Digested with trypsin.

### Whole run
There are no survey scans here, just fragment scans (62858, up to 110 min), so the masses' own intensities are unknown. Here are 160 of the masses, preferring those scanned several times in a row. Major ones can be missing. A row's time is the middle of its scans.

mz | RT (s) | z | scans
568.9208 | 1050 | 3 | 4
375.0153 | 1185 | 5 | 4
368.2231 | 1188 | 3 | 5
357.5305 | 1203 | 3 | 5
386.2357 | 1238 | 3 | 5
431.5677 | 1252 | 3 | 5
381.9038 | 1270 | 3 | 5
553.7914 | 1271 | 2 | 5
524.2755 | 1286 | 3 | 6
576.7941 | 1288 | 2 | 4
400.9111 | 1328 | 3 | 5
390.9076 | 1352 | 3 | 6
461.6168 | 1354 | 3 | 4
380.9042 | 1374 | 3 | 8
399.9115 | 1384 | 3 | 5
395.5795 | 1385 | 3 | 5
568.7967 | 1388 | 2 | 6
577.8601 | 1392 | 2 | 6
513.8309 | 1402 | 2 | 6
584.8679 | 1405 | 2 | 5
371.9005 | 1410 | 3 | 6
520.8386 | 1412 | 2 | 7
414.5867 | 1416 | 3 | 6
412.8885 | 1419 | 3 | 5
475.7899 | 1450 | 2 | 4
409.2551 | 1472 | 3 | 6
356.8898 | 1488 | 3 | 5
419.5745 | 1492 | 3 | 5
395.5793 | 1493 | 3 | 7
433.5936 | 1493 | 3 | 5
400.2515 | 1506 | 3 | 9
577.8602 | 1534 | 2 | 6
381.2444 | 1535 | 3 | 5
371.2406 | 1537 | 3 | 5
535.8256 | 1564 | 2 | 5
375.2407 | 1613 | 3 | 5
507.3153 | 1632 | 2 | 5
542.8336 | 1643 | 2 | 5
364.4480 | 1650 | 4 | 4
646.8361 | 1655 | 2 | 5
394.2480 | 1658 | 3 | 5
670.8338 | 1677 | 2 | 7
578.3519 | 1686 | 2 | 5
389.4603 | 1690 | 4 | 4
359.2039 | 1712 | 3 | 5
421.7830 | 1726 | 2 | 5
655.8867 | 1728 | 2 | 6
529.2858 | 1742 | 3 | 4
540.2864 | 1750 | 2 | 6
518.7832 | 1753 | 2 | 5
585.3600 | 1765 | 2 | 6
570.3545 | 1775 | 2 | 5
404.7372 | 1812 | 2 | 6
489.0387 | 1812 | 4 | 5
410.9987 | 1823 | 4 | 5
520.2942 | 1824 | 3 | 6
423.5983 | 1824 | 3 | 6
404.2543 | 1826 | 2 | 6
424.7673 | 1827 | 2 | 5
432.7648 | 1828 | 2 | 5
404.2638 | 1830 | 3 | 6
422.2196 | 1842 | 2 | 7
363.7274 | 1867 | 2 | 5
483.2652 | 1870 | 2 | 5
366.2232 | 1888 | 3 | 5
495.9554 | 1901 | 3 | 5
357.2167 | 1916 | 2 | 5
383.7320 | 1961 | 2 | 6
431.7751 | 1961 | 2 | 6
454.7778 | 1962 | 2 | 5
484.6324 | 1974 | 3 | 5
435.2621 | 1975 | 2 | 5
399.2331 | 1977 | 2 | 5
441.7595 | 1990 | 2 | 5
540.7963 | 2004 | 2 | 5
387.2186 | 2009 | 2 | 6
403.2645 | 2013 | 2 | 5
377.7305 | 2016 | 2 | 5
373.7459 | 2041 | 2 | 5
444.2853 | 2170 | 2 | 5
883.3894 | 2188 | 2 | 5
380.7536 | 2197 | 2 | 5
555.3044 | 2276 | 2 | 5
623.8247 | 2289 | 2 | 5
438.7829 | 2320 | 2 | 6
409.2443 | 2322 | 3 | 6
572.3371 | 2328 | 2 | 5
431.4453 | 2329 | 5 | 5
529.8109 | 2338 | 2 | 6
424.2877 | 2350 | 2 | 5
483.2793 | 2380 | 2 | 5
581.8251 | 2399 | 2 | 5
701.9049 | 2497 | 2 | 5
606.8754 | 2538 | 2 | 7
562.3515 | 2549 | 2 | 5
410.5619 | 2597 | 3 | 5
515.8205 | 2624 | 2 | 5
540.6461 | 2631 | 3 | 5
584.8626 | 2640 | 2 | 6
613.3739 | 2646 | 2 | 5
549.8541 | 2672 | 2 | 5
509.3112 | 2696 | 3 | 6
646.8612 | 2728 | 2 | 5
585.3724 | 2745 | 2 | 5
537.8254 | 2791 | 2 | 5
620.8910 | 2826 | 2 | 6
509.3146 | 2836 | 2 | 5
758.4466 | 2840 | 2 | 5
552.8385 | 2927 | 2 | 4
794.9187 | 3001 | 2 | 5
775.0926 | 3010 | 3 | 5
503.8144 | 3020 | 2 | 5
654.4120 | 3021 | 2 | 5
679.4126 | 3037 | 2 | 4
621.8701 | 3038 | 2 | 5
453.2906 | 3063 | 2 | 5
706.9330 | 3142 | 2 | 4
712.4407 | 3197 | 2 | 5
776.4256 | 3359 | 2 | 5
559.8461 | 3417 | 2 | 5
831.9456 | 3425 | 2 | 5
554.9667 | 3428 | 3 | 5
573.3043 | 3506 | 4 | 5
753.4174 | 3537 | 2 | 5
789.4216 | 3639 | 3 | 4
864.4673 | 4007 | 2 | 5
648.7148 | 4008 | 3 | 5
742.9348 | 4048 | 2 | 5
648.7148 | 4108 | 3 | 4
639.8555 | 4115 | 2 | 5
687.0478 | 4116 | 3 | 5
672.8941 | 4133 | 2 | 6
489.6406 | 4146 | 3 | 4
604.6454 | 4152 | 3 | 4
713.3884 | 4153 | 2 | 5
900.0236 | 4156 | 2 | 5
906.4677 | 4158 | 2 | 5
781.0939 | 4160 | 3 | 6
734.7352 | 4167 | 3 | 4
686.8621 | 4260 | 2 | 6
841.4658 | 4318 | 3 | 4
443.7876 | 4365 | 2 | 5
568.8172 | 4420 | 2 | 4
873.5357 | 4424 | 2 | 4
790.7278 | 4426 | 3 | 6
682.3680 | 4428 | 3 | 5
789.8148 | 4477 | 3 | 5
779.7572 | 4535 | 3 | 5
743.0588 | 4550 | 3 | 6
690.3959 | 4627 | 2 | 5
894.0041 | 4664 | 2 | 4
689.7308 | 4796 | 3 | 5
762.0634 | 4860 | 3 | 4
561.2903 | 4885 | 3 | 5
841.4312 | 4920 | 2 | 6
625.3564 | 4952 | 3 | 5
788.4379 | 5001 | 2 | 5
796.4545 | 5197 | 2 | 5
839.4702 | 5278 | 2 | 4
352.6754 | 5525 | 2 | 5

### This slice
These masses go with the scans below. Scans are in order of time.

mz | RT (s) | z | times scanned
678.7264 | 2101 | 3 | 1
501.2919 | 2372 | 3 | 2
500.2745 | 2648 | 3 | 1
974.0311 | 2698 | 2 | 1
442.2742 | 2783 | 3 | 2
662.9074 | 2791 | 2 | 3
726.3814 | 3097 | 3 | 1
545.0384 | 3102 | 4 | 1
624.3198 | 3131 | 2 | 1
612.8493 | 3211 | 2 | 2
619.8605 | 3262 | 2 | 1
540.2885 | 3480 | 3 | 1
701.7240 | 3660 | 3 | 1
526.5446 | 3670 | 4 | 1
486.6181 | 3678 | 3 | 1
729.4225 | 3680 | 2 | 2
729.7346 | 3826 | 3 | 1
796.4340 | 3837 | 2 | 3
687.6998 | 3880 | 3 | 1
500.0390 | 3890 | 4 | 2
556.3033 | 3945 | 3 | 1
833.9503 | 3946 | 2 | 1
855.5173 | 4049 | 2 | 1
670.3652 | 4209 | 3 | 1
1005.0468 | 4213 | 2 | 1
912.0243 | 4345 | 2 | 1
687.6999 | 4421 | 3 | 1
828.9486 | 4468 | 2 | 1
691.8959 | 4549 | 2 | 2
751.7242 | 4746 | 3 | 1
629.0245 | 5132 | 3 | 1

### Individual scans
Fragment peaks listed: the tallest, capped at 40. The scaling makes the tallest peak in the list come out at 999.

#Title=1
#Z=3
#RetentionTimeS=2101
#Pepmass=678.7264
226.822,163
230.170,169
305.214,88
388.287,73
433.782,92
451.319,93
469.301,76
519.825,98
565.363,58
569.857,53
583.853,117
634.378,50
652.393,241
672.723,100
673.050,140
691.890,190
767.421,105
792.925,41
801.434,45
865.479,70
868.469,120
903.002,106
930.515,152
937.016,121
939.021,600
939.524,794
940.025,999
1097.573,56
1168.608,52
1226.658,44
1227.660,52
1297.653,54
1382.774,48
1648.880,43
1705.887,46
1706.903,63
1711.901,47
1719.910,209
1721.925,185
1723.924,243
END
Peak assignments:
305.214: cleaved tag
433.782: b2++
451.319: y1
469.301: b3++
519.825: b4++
565.363: y2
583.853: b5++
634.378: b6++
652.393: y3
672.723: prec-H2O+++
673.050: prec-NH3+++
691.890: b7++
767.421: y4
868.469: y5
1097.573: y7
1168.608: y8
1297.653: y9
1382.774: b7
Ranking: {"[+304.2071]-K[+304.2071]EATQTDSNK[+304.2071]": "confident, 99%"}

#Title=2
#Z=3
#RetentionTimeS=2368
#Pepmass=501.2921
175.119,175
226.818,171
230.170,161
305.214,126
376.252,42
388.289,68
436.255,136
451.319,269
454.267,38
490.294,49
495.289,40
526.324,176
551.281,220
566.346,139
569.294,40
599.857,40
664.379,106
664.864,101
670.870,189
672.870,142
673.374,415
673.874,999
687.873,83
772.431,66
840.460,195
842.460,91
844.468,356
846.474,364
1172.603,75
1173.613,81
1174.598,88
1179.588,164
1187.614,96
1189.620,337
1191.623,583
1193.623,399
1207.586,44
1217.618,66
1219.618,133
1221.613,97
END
Peak assignments:
175.119: y1
305.214: cleaved tag
376.252: b1
490.294: b2
495.289: prec-H2O+++
526.324: b4++
599.857: b5++
664.379: b6++
Ranking: {"[+304.2071]-ANEK[+304.2071]FER": "likely, 80%"}

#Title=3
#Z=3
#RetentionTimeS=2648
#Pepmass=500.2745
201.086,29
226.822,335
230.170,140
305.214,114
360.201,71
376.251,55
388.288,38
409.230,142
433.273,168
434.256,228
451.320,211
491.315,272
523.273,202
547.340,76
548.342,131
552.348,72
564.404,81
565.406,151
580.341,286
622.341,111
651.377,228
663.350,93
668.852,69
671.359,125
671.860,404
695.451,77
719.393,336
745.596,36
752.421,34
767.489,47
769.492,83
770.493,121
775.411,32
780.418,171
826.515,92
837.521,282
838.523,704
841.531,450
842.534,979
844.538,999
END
Peak assignments:
305.214: cleaved tag
360.201: y6++
376.251: b1
409.230: y3
433.273: b2
523.273: y4
552.348: a3
580.341: b3
622.341: y5
651.377: b4
719.393: y6
752.421: a5
780.418: b5
Ranking: {"[+304.2071]-AGFAEPVNPHR": "confident, 99%"}

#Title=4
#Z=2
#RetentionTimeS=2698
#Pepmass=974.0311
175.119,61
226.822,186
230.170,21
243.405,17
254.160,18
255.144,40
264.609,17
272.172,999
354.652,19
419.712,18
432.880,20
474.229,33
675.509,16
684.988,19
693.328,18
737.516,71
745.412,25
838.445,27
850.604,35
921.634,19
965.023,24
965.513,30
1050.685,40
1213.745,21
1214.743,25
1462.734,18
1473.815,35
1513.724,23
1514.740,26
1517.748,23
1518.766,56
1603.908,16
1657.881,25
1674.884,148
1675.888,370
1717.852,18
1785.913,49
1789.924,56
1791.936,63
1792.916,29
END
Peak assignments:
175.119: y1
254.160: y2-H2O
255.144: y2-NH3
272.172: y2
474.229: y4
737.516: b1
850.604: b2
921.634: b3
965.023: prec-NH3++
1050.685: b4
1213.745: b5
1214.743: b5 iso1
1674.884: b10
1675.888: b10 iso1
Ranking: {"[+304.2071]-K[+304.2071]IAEYGSDSDPR picked at isotope +1": "confident, 99%"}

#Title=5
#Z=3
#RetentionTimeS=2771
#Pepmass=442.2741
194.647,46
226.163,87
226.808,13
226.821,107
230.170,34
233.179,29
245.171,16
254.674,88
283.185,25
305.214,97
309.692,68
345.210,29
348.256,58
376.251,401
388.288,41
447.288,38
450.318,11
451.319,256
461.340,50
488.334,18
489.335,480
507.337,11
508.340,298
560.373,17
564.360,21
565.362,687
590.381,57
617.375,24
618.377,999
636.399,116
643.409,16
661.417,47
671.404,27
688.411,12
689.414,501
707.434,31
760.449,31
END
Peak assignments:
226.163: y1++
254.674: y2++
283.185: y3++
305.214: cleaved tag
348.256: a1
376.251: b1
451.319: y1
461.340: a2
489.335: b2
508.340: y2
565.362: y3
590.381: a3
618.377: b3
636.399: y4
661.417: a4
671.404: b4-H2O
689.414: b4
707.434: y5
760.449: b5
Ranking: {"[+304.2071]-AIEAAGGK[+304.2071]": "probable, 85%", "[+304.2071]-ALEAAGGK[+304.2071]": "unlikely, 10%"}

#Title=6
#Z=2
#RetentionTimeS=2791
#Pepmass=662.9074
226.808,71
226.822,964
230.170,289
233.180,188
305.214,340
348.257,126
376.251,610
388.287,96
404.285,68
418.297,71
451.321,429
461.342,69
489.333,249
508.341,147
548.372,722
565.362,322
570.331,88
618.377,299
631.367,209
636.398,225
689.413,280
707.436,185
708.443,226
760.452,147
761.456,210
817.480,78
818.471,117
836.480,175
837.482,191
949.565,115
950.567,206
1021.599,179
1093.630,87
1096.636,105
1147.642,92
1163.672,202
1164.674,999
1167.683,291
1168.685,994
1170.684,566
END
The same neutral mass as scan 5, in a different charge state and at about the same time. Recurring here: scan 5's b3, b4, b5, y1, y2, y3, y4 and y5.
Peak assignments:
305.214: cleaved tag
348.257: a1
376.251: b1
451.321: y1
461.342: a2
489.333: b2
508.341: y2
565.362: y3
618.377: b3
636.398: y4
689.413: b4
707.436: y5
760.452: b5
817.480: b6
818.471: y6-H2O
836.480: y6
949.565: y7
Ranking: {"[+304.2071]-AIEAAGGK[+304.2071]": "probable, 85%", "[+304.2071]-ALEAAGGK[+304.2071]": "unlikely, 10%"}

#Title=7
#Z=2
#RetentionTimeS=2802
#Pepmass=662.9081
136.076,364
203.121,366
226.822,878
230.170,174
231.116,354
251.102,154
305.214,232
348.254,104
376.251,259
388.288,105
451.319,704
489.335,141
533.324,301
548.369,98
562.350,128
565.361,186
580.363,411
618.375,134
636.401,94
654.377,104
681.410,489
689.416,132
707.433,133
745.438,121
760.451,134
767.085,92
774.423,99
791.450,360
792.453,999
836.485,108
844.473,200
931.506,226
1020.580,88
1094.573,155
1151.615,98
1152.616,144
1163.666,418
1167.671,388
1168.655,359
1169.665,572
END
Same neutral mass as scan 5, at another charge. Shared peaks include that scan's b2, b3, b4, b5, y1, y3, y4 and y5.
Peak assignments:
305.214: cleaved tag
348.254: a1
376.251: b1
451.319: y1
489.335: b2
565.361: y3
618.375: b3
636.401: y4
689.416: b4
707.433: y5
760.451: b5
836.485: y6
Ranking: {"[+304.2071]-AIEAAGGK[+304.2071]": "probable, 85%", "[+304.2071]-ALEAAGGK[+304.2071]": "unlikely, 10%"}

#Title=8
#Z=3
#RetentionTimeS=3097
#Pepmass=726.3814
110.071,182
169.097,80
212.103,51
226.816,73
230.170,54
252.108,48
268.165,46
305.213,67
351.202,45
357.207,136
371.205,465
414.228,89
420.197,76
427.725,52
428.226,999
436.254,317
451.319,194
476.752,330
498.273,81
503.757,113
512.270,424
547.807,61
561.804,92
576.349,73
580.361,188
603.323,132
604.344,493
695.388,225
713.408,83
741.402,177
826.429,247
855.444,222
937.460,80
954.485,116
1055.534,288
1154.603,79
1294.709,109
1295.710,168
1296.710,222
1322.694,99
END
Peak assignments:
110.071: H immonium
169.097: internal PA
212.103: internal NP
252.108: internal HN
268.165: internal PAV
305.213: cleaved tag
371.205: b4++
420.197: internal PAHN
428.226: b5++
436.254: b1
451.319: y1
476.752: b6++
503.757: b7-NH3++
512.270: b7++
561.804: b8++
576.349: a3
580.361: y2
603.323: b9-H2O++
604.344: b3
695.388: y3
713.408: a4
741.402: b4
826.429: y4
855.444: b5
937.460: y5-NH3
954.485: y5
1055.534: y6
1154.603: y7
1322.694: y9
Ranking: {"[+304.2071]-MPAHNPAVTQMDEK[+304.2071]": "confident, 99%"}

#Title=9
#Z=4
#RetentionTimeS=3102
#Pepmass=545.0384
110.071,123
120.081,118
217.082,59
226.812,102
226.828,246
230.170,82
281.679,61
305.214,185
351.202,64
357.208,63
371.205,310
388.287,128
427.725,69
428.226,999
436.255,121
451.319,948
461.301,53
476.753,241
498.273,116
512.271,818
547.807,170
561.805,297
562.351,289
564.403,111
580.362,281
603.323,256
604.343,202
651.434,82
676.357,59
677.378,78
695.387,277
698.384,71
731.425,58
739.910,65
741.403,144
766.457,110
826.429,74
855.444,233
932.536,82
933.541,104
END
The same neutral mass as scan 8, in a different charge state and at about the same time. Recurring here: that scan's b5++, b6++, b7++, b8++, y1, y2, y3 and y4.
Peak assignments:
110.071: H immonium
281.679: y2-H2O++
305.214: cleaved tag
371.205: b4++
428.226: b5++
436.255: b1
451.319: y1
476.753: b6++
512.271: b7++
561.805: b8++
562.351: y2-H2O
580.362: y2
603.323: b9-H2O++
604.343: b3
676.357: b10++
677.378: y3-H2O
695.387: y3
741.403: b4
826.429: y4
855.444: b5
Ranking: {"[+304.2071]-MPAHNPAVTQMDEK[+304.2071]": "confident, 99%"}

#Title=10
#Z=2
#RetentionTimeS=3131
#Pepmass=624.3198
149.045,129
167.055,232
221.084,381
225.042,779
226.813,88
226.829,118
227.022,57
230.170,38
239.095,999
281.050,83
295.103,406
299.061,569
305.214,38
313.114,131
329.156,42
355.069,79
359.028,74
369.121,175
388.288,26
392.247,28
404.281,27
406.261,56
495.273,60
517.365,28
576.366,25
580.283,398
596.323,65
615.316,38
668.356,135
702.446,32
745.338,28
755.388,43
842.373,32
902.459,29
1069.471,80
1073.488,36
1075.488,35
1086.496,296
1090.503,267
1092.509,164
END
Peak assignments:
305.214: cleaved tag
329.156: y3-NH3
406.261: b1
580.283: y5
615.316: prec-H2O++
668.356: b3
755.388: b4
842.373: y7
902.459: b5
Ranking: {"[+304.2071]-TFDSFNGR": "probable, 90%"}

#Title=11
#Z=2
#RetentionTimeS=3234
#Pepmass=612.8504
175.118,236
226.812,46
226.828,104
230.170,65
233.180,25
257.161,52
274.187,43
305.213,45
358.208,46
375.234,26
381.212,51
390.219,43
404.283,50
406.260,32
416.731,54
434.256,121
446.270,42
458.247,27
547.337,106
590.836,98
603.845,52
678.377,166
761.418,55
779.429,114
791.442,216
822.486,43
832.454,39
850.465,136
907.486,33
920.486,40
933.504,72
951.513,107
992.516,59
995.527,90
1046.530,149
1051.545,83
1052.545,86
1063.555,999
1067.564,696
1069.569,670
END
Peak assignments:
175.118: y1
257.161: y2-NH3
274.187: y2
305.213: cleaved tag
358.208: y3-NH3
375.234: y3
406.260: a1
434.256: b1
446.270: y4
547.337: b2
603.845: prec-H2O++
678.377: b3
761.418: b4-H2O
779.429: b4
791.442: y7
832.454: b5-H2O
850.465: b5
933.504: b6-H2O
951.513: b6
Ranking: {"[+304.2071]-ELMTATVR": "confident, 99%"}

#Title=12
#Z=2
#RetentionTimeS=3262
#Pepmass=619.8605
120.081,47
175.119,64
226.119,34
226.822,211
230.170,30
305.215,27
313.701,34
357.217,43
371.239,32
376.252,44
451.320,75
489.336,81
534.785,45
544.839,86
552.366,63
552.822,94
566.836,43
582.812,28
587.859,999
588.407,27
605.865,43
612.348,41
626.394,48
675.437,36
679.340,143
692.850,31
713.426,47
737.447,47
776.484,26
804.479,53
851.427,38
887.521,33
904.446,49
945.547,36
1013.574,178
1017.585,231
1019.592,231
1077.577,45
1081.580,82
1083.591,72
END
Peak assignments:
175.119: y1
305.215: cleaved tag
371.239: y3-CH4SO
376.252: b1
489.336: b2
587.859: prec-CH4SO++
588.407: b3
675.437: b4
776.484: a5
804.479: b5
887.521: b6-CH4SO
Ranking: {"[+304.2071]-ALVSEM[+15.9949]LR": "probable, 90%"}

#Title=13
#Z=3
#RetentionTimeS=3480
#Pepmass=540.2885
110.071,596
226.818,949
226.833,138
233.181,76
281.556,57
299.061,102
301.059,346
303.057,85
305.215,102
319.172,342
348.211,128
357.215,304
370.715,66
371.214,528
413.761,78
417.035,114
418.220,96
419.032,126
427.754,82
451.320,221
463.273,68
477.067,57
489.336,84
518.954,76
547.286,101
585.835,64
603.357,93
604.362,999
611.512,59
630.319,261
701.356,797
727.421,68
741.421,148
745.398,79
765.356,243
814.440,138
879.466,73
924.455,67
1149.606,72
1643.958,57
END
Peak assignments:
110.071: H immonium
305.215: cleaved tag
319.172: y3
371.214: b4++
427.754: b5++
463.273: b6++
489.336: b2
518.954: prec-CH4SO+++
547.286: y5
604.362: b3
630.319: y6-CH4SO
701.356: y7-CH4SO
741.421: b4
765.356: y7
814.440: y8-CH4SO
Ranking: {"[+304.2071]-IADHIAM[+15.9949]LDSGR": "confident, 99%"}

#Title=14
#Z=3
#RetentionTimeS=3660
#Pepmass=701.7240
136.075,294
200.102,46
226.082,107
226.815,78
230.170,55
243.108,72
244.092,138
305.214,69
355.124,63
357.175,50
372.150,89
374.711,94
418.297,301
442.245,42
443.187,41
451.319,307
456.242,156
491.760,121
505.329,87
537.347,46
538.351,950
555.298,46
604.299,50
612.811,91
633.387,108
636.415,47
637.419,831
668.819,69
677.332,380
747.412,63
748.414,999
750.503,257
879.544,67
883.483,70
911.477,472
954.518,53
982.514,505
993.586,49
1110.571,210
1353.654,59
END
Peak assignments:
136.075: Y immonium
200.102: internal AQ
243.108: internal QN
244.092: internal QD
305.214: cleaved tag
357.175: internal NEI
372.150: internal QNE
418.297: b1
443.187: internal AQNE
451.319: y1
456.242: internal NEIV
505.329: b2
538.351: y2
633.387: b3
637.419: y3
748.414: b4
750.503: y4
879.544: y5
883.483: a5
911.477: b5
954.518: a6
982.514: b6
993.586: y6
1110.571: b7
1353.654: b9
Ranking: {"[+304.2071]-ISQDYAQNEIVSK[+304.2071]": "confident, 99%"}

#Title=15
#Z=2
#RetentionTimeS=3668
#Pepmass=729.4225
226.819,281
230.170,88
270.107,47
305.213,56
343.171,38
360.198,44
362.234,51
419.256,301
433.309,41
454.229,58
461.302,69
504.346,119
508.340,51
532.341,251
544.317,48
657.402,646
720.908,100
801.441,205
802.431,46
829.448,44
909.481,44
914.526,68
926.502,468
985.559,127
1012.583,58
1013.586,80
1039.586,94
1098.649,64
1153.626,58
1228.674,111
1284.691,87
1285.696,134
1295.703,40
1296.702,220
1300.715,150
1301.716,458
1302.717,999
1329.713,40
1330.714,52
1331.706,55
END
Peak assignments:
270.107: internal PGD
305.213: cleaved tag
343.171: y3-NH3
360.198: y3
419.256: b1
454.229: internal PGDLA
504.346: a2
532.341: b2
544.317: y5
657.402: y6
720.908: prec-NH3++
801.441: b5
829.448: y8
909.481: y9-NH3
914.526: b6
926.502: y9
985.559: b7
1039.586: y10
1098.649: b8
Ranking: {"[+304.2071]-NLPGDLAIQGR": "confident, 99%"}

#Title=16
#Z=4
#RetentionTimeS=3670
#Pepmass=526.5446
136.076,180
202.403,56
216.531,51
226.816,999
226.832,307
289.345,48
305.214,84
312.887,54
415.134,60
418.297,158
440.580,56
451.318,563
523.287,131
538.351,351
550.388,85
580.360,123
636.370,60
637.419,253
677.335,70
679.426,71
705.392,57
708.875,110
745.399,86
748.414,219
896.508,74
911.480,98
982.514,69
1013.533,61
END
The same neutral mass as scan 14, in a different charge state and at about the same time. Recurring here: that scan's b1, b4, b5, b6, y1, y2 and y3.
Peak assignments:
136.076: Y immonium
305.214: cleaved tag
418.297: b1
451.318: y1
538.351: y2
637.419: y3
748.414: b4
911.480: b5
982.514: b6
Ranking: {"[+304.2071]-ISQDYAQNEIVSK[+304.2071]": "confident, 99%"}

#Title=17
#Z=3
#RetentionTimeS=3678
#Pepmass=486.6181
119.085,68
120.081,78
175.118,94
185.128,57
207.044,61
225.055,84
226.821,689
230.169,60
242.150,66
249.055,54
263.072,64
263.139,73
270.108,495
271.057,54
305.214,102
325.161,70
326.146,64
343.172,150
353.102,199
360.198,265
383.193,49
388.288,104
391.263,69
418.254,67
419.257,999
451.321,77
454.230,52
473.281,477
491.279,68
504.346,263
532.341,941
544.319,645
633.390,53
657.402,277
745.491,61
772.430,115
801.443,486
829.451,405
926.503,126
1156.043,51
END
The same neutral mass as scan 15, in a different charge state and at about the same time. Recurring here: scan 15's b1, b2, b5, y3, y5, y6, y8 and y9.
Peak assignments:
175.118: y1
185.128: internal LA
242.150: internal IQ
270.108: internal PGD
305.214: cleaved tag
343.172: y3-NH3
360.198: y3
383.193: internal LPGD
391.263: a1
419.257: b1
454.230: internal PGDLA
473.281: y4
504.346: a2
532.341: b2
544.319: y5
657.402: y6
772.430: y7
801.443: b5
829.451: y8
926.503: y9
Ranking: {"[+304.2071]-NLPGDLAIQGR": "confident, 99%"}

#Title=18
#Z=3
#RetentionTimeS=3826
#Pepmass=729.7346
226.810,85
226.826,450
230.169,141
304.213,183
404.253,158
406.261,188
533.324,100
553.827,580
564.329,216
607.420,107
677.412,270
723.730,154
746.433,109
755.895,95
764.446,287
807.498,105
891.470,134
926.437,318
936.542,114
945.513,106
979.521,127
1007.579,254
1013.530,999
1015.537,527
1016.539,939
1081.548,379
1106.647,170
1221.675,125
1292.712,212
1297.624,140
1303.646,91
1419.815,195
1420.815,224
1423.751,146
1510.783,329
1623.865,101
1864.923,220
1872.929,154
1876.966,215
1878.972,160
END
Peak assignments:
304.213: y2++
404.253: y4++
406.261: b1
553.827: y7++
564.329: b3
607.420: y2
677.412: b4
723.730: prec-H2O+++
746.433: b5-H2O
755.895: y11++
764.446: b5
807.498: y4
891.470: y14++
936.542: y5
1007.579: y6
1081.548: b8
1106.647: y7
1221.675: y8
1292.712: y9
1423.751: y10
1510.783: y11
1623.865: y12
Ranking: {"[+304.2071]-TSALSMADVAEAEK[+304.2071]R": "confident, 99%"}

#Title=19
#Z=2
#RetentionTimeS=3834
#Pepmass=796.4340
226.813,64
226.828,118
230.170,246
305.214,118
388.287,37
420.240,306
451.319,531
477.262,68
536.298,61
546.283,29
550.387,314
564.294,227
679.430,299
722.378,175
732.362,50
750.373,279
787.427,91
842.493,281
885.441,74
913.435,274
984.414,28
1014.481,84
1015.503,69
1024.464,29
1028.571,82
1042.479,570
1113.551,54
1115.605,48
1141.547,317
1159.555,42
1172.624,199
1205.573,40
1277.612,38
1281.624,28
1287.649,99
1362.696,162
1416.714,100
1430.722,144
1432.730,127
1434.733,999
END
Peak assignments:
305.214: cleaved tag
420.240: b1
451.319: y1
477.262: b2
536.298: a3
546.283: b3-H2O
550.387: y2
564.294: b3
679.430: y3
722.378: a4
732.362: b4-H2O
750.373: b4
787.427: prec-H2O++
842.493: y4
885.441: a5
913.435: b5
1014.481: a6
1024.464: b6-H2O
1028.571: y5
1042.479: b6
1113.551: a7
1115.605: y6
1141.547: b7
1172.624: y7
Ranking: {"[+304.2071]-DGSWYEVK[+304.2071]": "confident, 99%"}

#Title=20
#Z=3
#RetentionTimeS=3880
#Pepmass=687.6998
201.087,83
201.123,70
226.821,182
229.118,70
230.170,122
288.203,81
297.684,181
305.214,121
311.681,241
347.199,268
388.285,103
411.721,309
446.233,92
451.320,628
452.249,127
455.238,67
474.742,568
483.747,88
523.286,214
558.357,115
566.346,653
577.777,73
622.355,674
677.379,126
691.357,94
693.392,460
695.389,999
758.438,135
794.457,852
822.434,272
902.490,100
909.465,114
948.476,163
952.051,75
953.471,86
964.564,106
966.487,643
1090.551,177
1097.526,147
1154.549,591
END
Peak assignments:
201.087: internal AE
201.123: internal VE-CO
229.118: internal VE
305.214: cleaved tag
451.320: y1
452.249: b1
523.286: b2
558.357: b3-CH4SO
566.346: y2
622.355: b3
677.379: y3-H2O
693.392: b4
695.389: y3
758.438: b5-CH4SO
794.457: y4
822.434: b5
902.490: b7-CH4SO
909.465: b6
948.476: b7-H2O
964.564: y6
966.487: b7
1090.551: b9-CH4SO
1097.526: b8
1154.549: b9
Ranking: {"[+304.2071]-M[+15.9949]AVAESGMGIVEDK[+304.2071]": "confident, 99%"}

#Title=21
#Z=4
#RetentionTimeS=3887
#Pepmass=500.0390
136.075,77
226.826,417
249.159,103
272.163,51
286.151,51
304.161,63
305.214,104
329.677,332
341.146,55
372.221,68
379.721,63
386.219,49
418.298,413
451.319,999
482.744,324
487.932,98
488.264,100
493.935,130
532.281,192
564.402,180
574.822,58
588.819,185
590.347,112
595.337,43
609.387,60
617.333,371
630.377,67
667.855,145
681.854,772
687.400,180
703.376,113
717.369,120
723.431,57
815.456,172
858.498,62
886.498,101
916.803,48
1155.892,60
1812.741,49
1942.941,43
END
Peak assignments:
286.151: internal RE
305.214: cleaved tag
451.319: y1
482.744: b5++
532.281: b6++
564.402: y2
588.819: b7++
617.333: b8++
681.854: b9++
717.369: b10++
Ranking: {"[+304.2071]-MQREDVLGEALK[+304.2071]": "confident, 99%"}

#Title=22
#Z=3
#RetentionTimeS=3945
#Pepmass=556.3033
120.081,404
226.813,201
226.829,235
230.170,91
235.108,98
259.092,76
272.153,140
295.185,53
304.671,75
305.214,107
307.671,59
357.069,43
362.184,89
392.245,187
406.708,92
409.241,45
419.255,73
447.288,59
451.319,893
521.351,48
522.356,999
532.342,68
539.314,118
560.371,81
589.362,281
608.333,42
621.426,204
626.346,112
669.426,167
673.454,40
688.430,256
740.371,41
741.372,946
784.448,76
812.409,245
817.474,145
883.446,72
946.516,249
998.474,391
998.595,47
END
Peak assignments:
120.081: F immonium
235.108: internal FS
305.214: cleaved tag
392.245: b1
451.319: y1
522.356: y2
539.314: b2
608.333: b3-H2O
626.346: b3
669.426: y3
741.372: b4
784.448: y4
812.409: b5
883.446: b6
998.474: b7
Ranking: {"[+304.2071]-SFSDAADFAK[+304.2071]": "confident, 99%"}

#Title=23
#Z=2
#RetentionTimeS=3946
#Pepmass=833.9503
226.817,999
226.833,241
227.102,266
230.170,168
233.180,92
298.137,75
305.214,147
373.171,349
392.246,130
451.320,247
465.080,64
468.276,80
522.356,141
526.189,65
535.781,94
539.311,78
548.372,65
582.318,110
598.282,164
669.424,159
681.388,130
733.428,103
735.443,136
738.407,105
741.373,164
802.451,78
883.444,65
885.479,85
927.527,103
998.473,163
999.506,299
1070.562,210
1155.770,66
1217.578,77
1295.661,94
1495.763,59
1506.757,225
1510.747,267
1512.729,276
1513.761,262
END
Same neutral mass as scan 22, at another charge and at about the same time. The peaks in common include scan 22's b1, b2, b4, b6, b7, y1, y2 and y3.
Peak assignments:
305.214: cleaved tag
392.246: b1
451.320: y1
522.356: y2
539.311: b2
669.424: y3
741.373: b4
883.444: b6
998.473: b7
Ranking: {"[+304.2071]-SFSDAADFAK[+304.2071]": "confident, 99%"}

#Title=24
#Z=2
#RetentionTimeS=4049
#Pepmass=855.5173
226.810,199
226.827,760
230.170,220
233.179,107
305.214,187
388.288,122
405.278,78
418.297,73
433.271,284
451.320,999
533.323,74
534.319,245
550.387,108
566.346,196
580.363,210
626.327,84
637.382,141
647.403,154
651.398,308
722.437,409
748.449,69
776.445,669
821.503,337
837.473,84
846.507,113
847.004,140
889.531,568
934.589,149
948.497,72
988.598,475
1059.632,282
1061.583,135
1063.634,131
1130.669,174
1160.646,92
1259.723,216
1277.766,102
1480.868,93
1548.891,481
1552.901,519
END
Peak assignments:
305.214: cleaved tag
405.278: a1
433.271: b1
451.320: y1
534.319: b2
580.363: y2
647.403: b3
651.398: y3
722.437: y4
748.449: a4
776.445: b4
821.503: y5
846.507: prec-H2O++
847.004: prec-NH3++
889.531: b5
934.589: y6
988.598: b6
1059.632: b7
1063.634: y7
1130.669: b8
1259.723: b9
1277.766: y9
Ranking: {"[+304.2071]-QTLEIVAAEK[+304.2071]": "confident, 99%"}

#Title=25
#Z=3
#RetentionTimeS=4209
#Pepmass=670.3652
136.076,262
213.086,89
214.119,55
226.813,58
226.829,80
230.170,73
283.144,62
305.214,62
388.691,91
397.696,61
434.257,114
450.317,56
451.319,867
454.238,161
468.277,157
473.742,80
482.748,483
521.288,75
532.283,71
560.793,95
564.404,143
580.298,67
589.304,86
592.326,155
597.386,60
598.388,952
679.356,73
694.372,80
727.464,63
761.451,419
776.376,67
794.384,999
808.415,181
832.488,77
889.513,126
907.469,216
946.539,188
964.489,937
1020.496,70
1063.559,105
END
Peak assignments:
136.076: Y immonium
214.119: internal GVG
305.214: cleaved tag
434.257: b1
451.319: y1
521.288: b2
592.326: b3
598.388: y2
679.356: b4
761.451: y3
776.376: b5-H2O
794.384: b5
832.488: y4
889.513: y5
907.469: b6
946.539: y6
964.489: b7
1063.559: b8
Ranking: {"[+304.2071]-ESASDLGVGGAYFK[+304.2071]": "confident, 99%"}

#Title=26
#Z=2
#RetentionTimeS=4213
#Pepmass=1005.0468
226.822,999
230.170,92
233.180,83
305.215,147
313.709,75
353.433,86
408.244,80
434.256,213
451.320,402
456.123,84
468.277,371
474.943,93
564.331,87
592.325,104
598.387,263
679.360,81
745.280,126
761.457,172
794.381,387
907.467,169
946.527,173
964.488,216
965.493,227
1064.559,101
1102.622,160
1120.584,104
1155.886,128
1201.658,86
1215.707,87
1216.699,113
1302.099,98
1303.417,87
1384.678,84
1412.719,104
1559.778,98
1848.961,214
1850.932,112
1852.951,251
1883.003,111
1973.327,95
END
The same neutral mass as scan 25, at another charge and at about the same time. The peaks in common include scan 25's b4, b5, b6, b7, y1, y2, y3 and y6.
Peak assignments:
305.215: cleaved tag
434.256: b1
451.320: y1
564.331: a3
592.325: b3
598.387: y2
679.360: b4
761.457: y3
794.381: b5
907.467: b6
946.527: y6
964.488: b7
965.493: b7 iso1
1102.622: y8
1120.584: b9
1215.707: y9
Ranking: {"[+304.2071]-ESASDLGVGGAYFK[+304.2071]": "confident, 99%"}

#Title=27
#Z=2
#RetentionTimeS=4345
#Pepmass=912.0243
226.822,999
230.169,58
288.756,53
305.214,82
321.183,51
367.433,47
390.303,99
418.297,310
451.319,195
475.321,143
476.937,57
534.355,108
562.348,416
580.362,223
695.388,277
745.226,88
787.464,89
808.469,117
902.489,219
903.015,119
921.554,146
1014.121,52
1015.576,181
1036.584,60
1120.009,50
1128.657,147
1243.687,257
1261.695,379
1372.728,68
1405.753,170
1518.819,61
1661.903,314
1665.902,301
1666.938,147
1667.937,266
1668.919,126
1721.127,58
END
Peak assignments:
305.214: cleaved tag
390.303: a1
418.297: b1
451.319: y1
475.321: b2
534.355: a3
562.348: b3
580.362: y2
695.388: y3
787.464: b5
808.469: y4
902.489: b6
903.015: prec-H2O++
921.554: y5
1015.576: b7
1036.584: y6
1128.657: b8
1243.687: b9
1261.695: y8
1372.728: b10
1405.753: y10
Ranking: {"[+304.2071]-LGSPQDLIDEK[+304.2071]": "confident, 99%"}

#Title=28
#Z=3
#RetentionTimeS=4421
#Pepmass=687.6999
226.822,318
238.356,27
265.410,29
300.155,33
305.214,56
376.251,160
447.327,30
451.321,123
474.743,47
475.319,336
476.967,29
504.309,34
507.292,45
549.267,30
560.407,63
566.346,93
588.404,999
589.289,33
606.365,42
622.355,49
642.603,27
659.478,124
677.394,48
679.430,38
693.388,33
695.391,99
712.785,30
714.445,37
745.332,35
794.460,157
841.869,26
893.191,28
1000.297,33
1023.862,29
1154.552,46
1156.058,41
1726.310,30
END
Same precursor as scan 20, but 9 min later. A modification may sit on another residue here, which would move the fragments between the two sites. Shared peaks include scan 20's b9, y1, y2, y3 and y4.
Peak assignments:
305.214: cleaved tag
451.321: y1
507.292: b2
566.346: y2
606.365: b3
677.394: b4
695.391: y3
794.460: y4
1154.552: b9
Ranking: {"[+304.2071]-MAVAESGM[+15.9949]GIVEDK[+304.2071]": "probable, 95%"}

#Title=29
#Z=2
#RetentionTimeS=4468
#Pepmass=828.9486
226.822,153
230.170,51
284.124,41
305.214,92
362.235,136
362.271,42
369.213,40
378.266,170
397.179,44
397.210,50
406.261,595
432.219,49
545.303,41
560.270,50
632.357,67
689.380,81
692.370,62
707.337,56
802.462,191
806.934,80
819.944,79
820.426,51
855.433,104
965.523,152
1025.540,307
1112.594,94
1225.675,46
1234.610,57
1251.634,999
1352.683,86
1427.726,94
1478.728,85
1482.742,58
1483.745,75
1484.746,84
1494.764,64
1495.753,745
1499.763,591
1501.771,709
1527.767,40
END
Peak assignments:
284.124: internal PEG
305.214: cleaved tag
378.266: a1
397.210: internal PEGI
406.261: b1
432.219: y3
545.303: y4
560.270: internal PEGIY
632.357: b3
689.380: b4
692.370: y5
707.337: internal PEGIYF
802.462: b5
819.944: prec-H2O++
855.433: y6
965.523: b6
1025.540: y8
1112.594: b7
1225.675: b8
1234.610: y10-NH3
1251.634: y10
Ranking: {"[+304.2071]-TPEGIYFLQER": "likely, 70%", "[+304.2071]-TPEGIYFLEQR": "unlikely, 25%"}

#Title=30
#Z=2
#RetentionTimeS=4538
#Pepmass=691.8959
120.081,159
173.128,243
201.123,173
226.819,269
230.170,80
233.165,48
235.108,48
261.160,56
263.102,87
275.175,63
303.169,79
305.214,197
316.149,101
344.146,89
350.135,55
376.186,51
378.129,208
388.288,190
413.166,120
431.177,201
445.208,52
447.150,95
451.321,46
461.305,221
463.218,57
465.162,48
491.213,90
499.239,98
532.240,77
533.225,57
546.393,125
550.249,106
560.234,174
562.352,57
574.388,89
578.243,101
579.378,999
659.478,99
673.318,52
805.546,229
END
Peak assignments:
120.081: F immonium
173.128: a2
201.123: b2
233.165: internal FL-CO
235.108: internal DF-CO
261.160: internal FL
263.102: internal DF
305.214: cleaved tag
316.149: b3
344.146: internal LDD
376.186: internal DFL
378.129: internal DDF
413.166: b4-H2O
431.177: b4
491.213: internal LDDF
546.393: internal IK[+304.2071]
550.249: a5
560.234: b5-H2O
562.352: y2-NH3
578.243: b5
579.378: y2
659.478: internal LIK[+304.2071]
673.318: b6-H2O
805.546: y4
Ranking: {"SLDDFLIK[+304.2071]Q": "confident, 98%"}

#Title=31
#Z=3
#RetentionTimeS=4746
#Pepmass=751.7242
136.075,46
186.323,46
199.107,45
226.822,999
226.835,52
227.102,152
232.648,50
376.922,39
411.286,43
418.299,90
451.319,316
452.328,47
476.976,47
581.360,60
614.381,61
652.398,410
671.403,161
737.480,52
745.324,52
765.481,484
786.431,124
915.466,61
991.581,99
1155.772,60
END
Peak assignments:
136.075: Y immonium
199.107: internal PE-CO
227.102: internal PE
418.299: b1
451.319: y1
581.360: b2
614.381: y2
652.398: b3
671.403: y3
765.481: b4
786.431: y4
915.466: y5
991.581: b6
Ranking: {"[+304.2071]-IYALPEMSEEDGYK[+304.2071]": "confident, 99%"}

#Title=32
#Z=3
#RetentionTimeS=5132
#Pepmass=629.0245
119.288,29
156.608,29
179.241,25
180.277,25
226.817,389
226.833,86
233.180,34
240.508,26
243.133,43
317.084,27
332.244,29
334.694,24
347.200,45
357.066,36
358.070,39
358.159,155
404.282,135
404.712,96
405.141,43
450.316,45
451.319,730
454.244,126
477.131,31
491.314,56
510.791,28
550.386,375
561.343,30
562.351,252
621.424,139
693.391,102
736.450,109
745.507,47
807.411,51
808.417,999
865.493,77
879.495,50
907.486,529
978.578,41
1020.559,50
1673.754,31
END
Peak assignments:
243.133: internal LE
358.159: internal LED
404.282: b1
405.141: internal SAMD
451.319: y1
491.314: b2
550.386: y2
562.351: b3
621.424: y3
693.391: b4
736.450: y4
808.417: b5
865.493: y5
879.495: a6
907.486: b6
978.578: y6
Ranking: {"[+304.2071]-VSAMDVLEDAVK[+304.2071]": "confident, 99%"}

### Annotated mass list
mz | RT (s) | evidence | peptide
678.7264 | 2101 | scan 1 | [+304.2071]-K[+304.2071]EATQTDSNK[+304.2071]
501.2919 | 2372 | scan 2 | [+304.2071]-ANEK[+304.2071]FER (uncertain)
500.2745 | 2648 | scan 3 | [+304.2071]-AGFAEPVNPHR
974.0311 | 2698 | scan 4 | [+304.2071]-K[+304.2071]IAEYGSDSDPR picked at isotope +1
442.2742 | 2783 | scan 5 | [+304.2071]-AIEAAGGK[+304.2071]
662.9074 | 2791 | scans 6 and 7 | [+304.2071]-AIEAAGGK[+304.2071]
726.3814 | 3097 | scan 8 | [+304.2071]-MPAHNPAVTQMDEK[+304.2071]
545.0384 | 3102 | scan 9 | [+304.2071]-MPAHNPAVTQMDEK[+304.2071]
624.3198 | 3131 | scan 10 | [+304.2071]-TFDSFNGR
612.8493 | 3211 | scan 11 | [+304.2071]-ELMTATVR
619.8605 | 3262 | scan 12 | [+304.2071]-ALVSEM[+15.9949]LR
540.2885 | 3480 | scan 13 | [+304.2071]-IADHIAM[+15.9949]LDSGR
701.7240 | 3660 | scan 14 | [+304.2071]-ISQDYAQNEIVSK[+304.2071]
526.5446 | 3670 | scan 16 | [+304.2071]-ISQDYAQNEIVSK[+304.2071]
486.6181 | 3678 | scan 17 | [+304.2071]-NLPGDLAIQGR
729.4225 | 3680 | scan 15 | [+304.2071]-NLPGDLAIQGR
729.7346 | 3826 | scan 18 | [+304.2071]-TSALSMADVAEAEK[+304.2071]R
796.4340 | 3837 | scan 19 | [+304.2071]-DGSWYEVK[+304.2071]
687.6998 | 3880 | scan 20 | [+304.2071]-M[+15.9949]AVAESGMGIVEDK[+304.2071]
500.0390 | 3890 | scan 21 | [+304.2071]-MQREDVLGEALK[+304.2071]
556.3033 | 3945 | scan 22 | [+304.2071]-SFSDAADFAK[+304.2071]
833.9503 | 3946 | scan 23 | [+304.2071]-SFSDAADFAK[+304.2071]
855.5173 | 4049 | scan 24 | [+304.2071]-QTLEIVAAEK[+304.2071]
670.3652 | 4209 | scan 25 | [+304.2071]-ESASDLGVGGAYFK[+304.2071]
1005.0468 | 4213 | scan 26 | [+304.2071]-ESASDLGVGGAYFK[+304.2071]
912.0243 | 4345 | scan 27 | [+304.2071]-LGSPQDLIDEK[+304.2071]
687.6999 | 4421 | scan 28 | [+304.2071]-MAVAESGM[+15.9949]GIVEDK[+304.2071]
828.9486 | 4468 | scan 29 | [+304.2071]-TPEGIYFLQER (uncertain)
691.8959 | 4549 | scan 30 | SLDDFLIK[+304.2071]Q
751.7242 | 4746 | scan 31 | [+304.2071]-IYALPEMSEEDGYK[+304.2071]
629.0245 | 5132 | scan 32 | [+304.2071]-VSAMDVLEDAVK[+304.2071]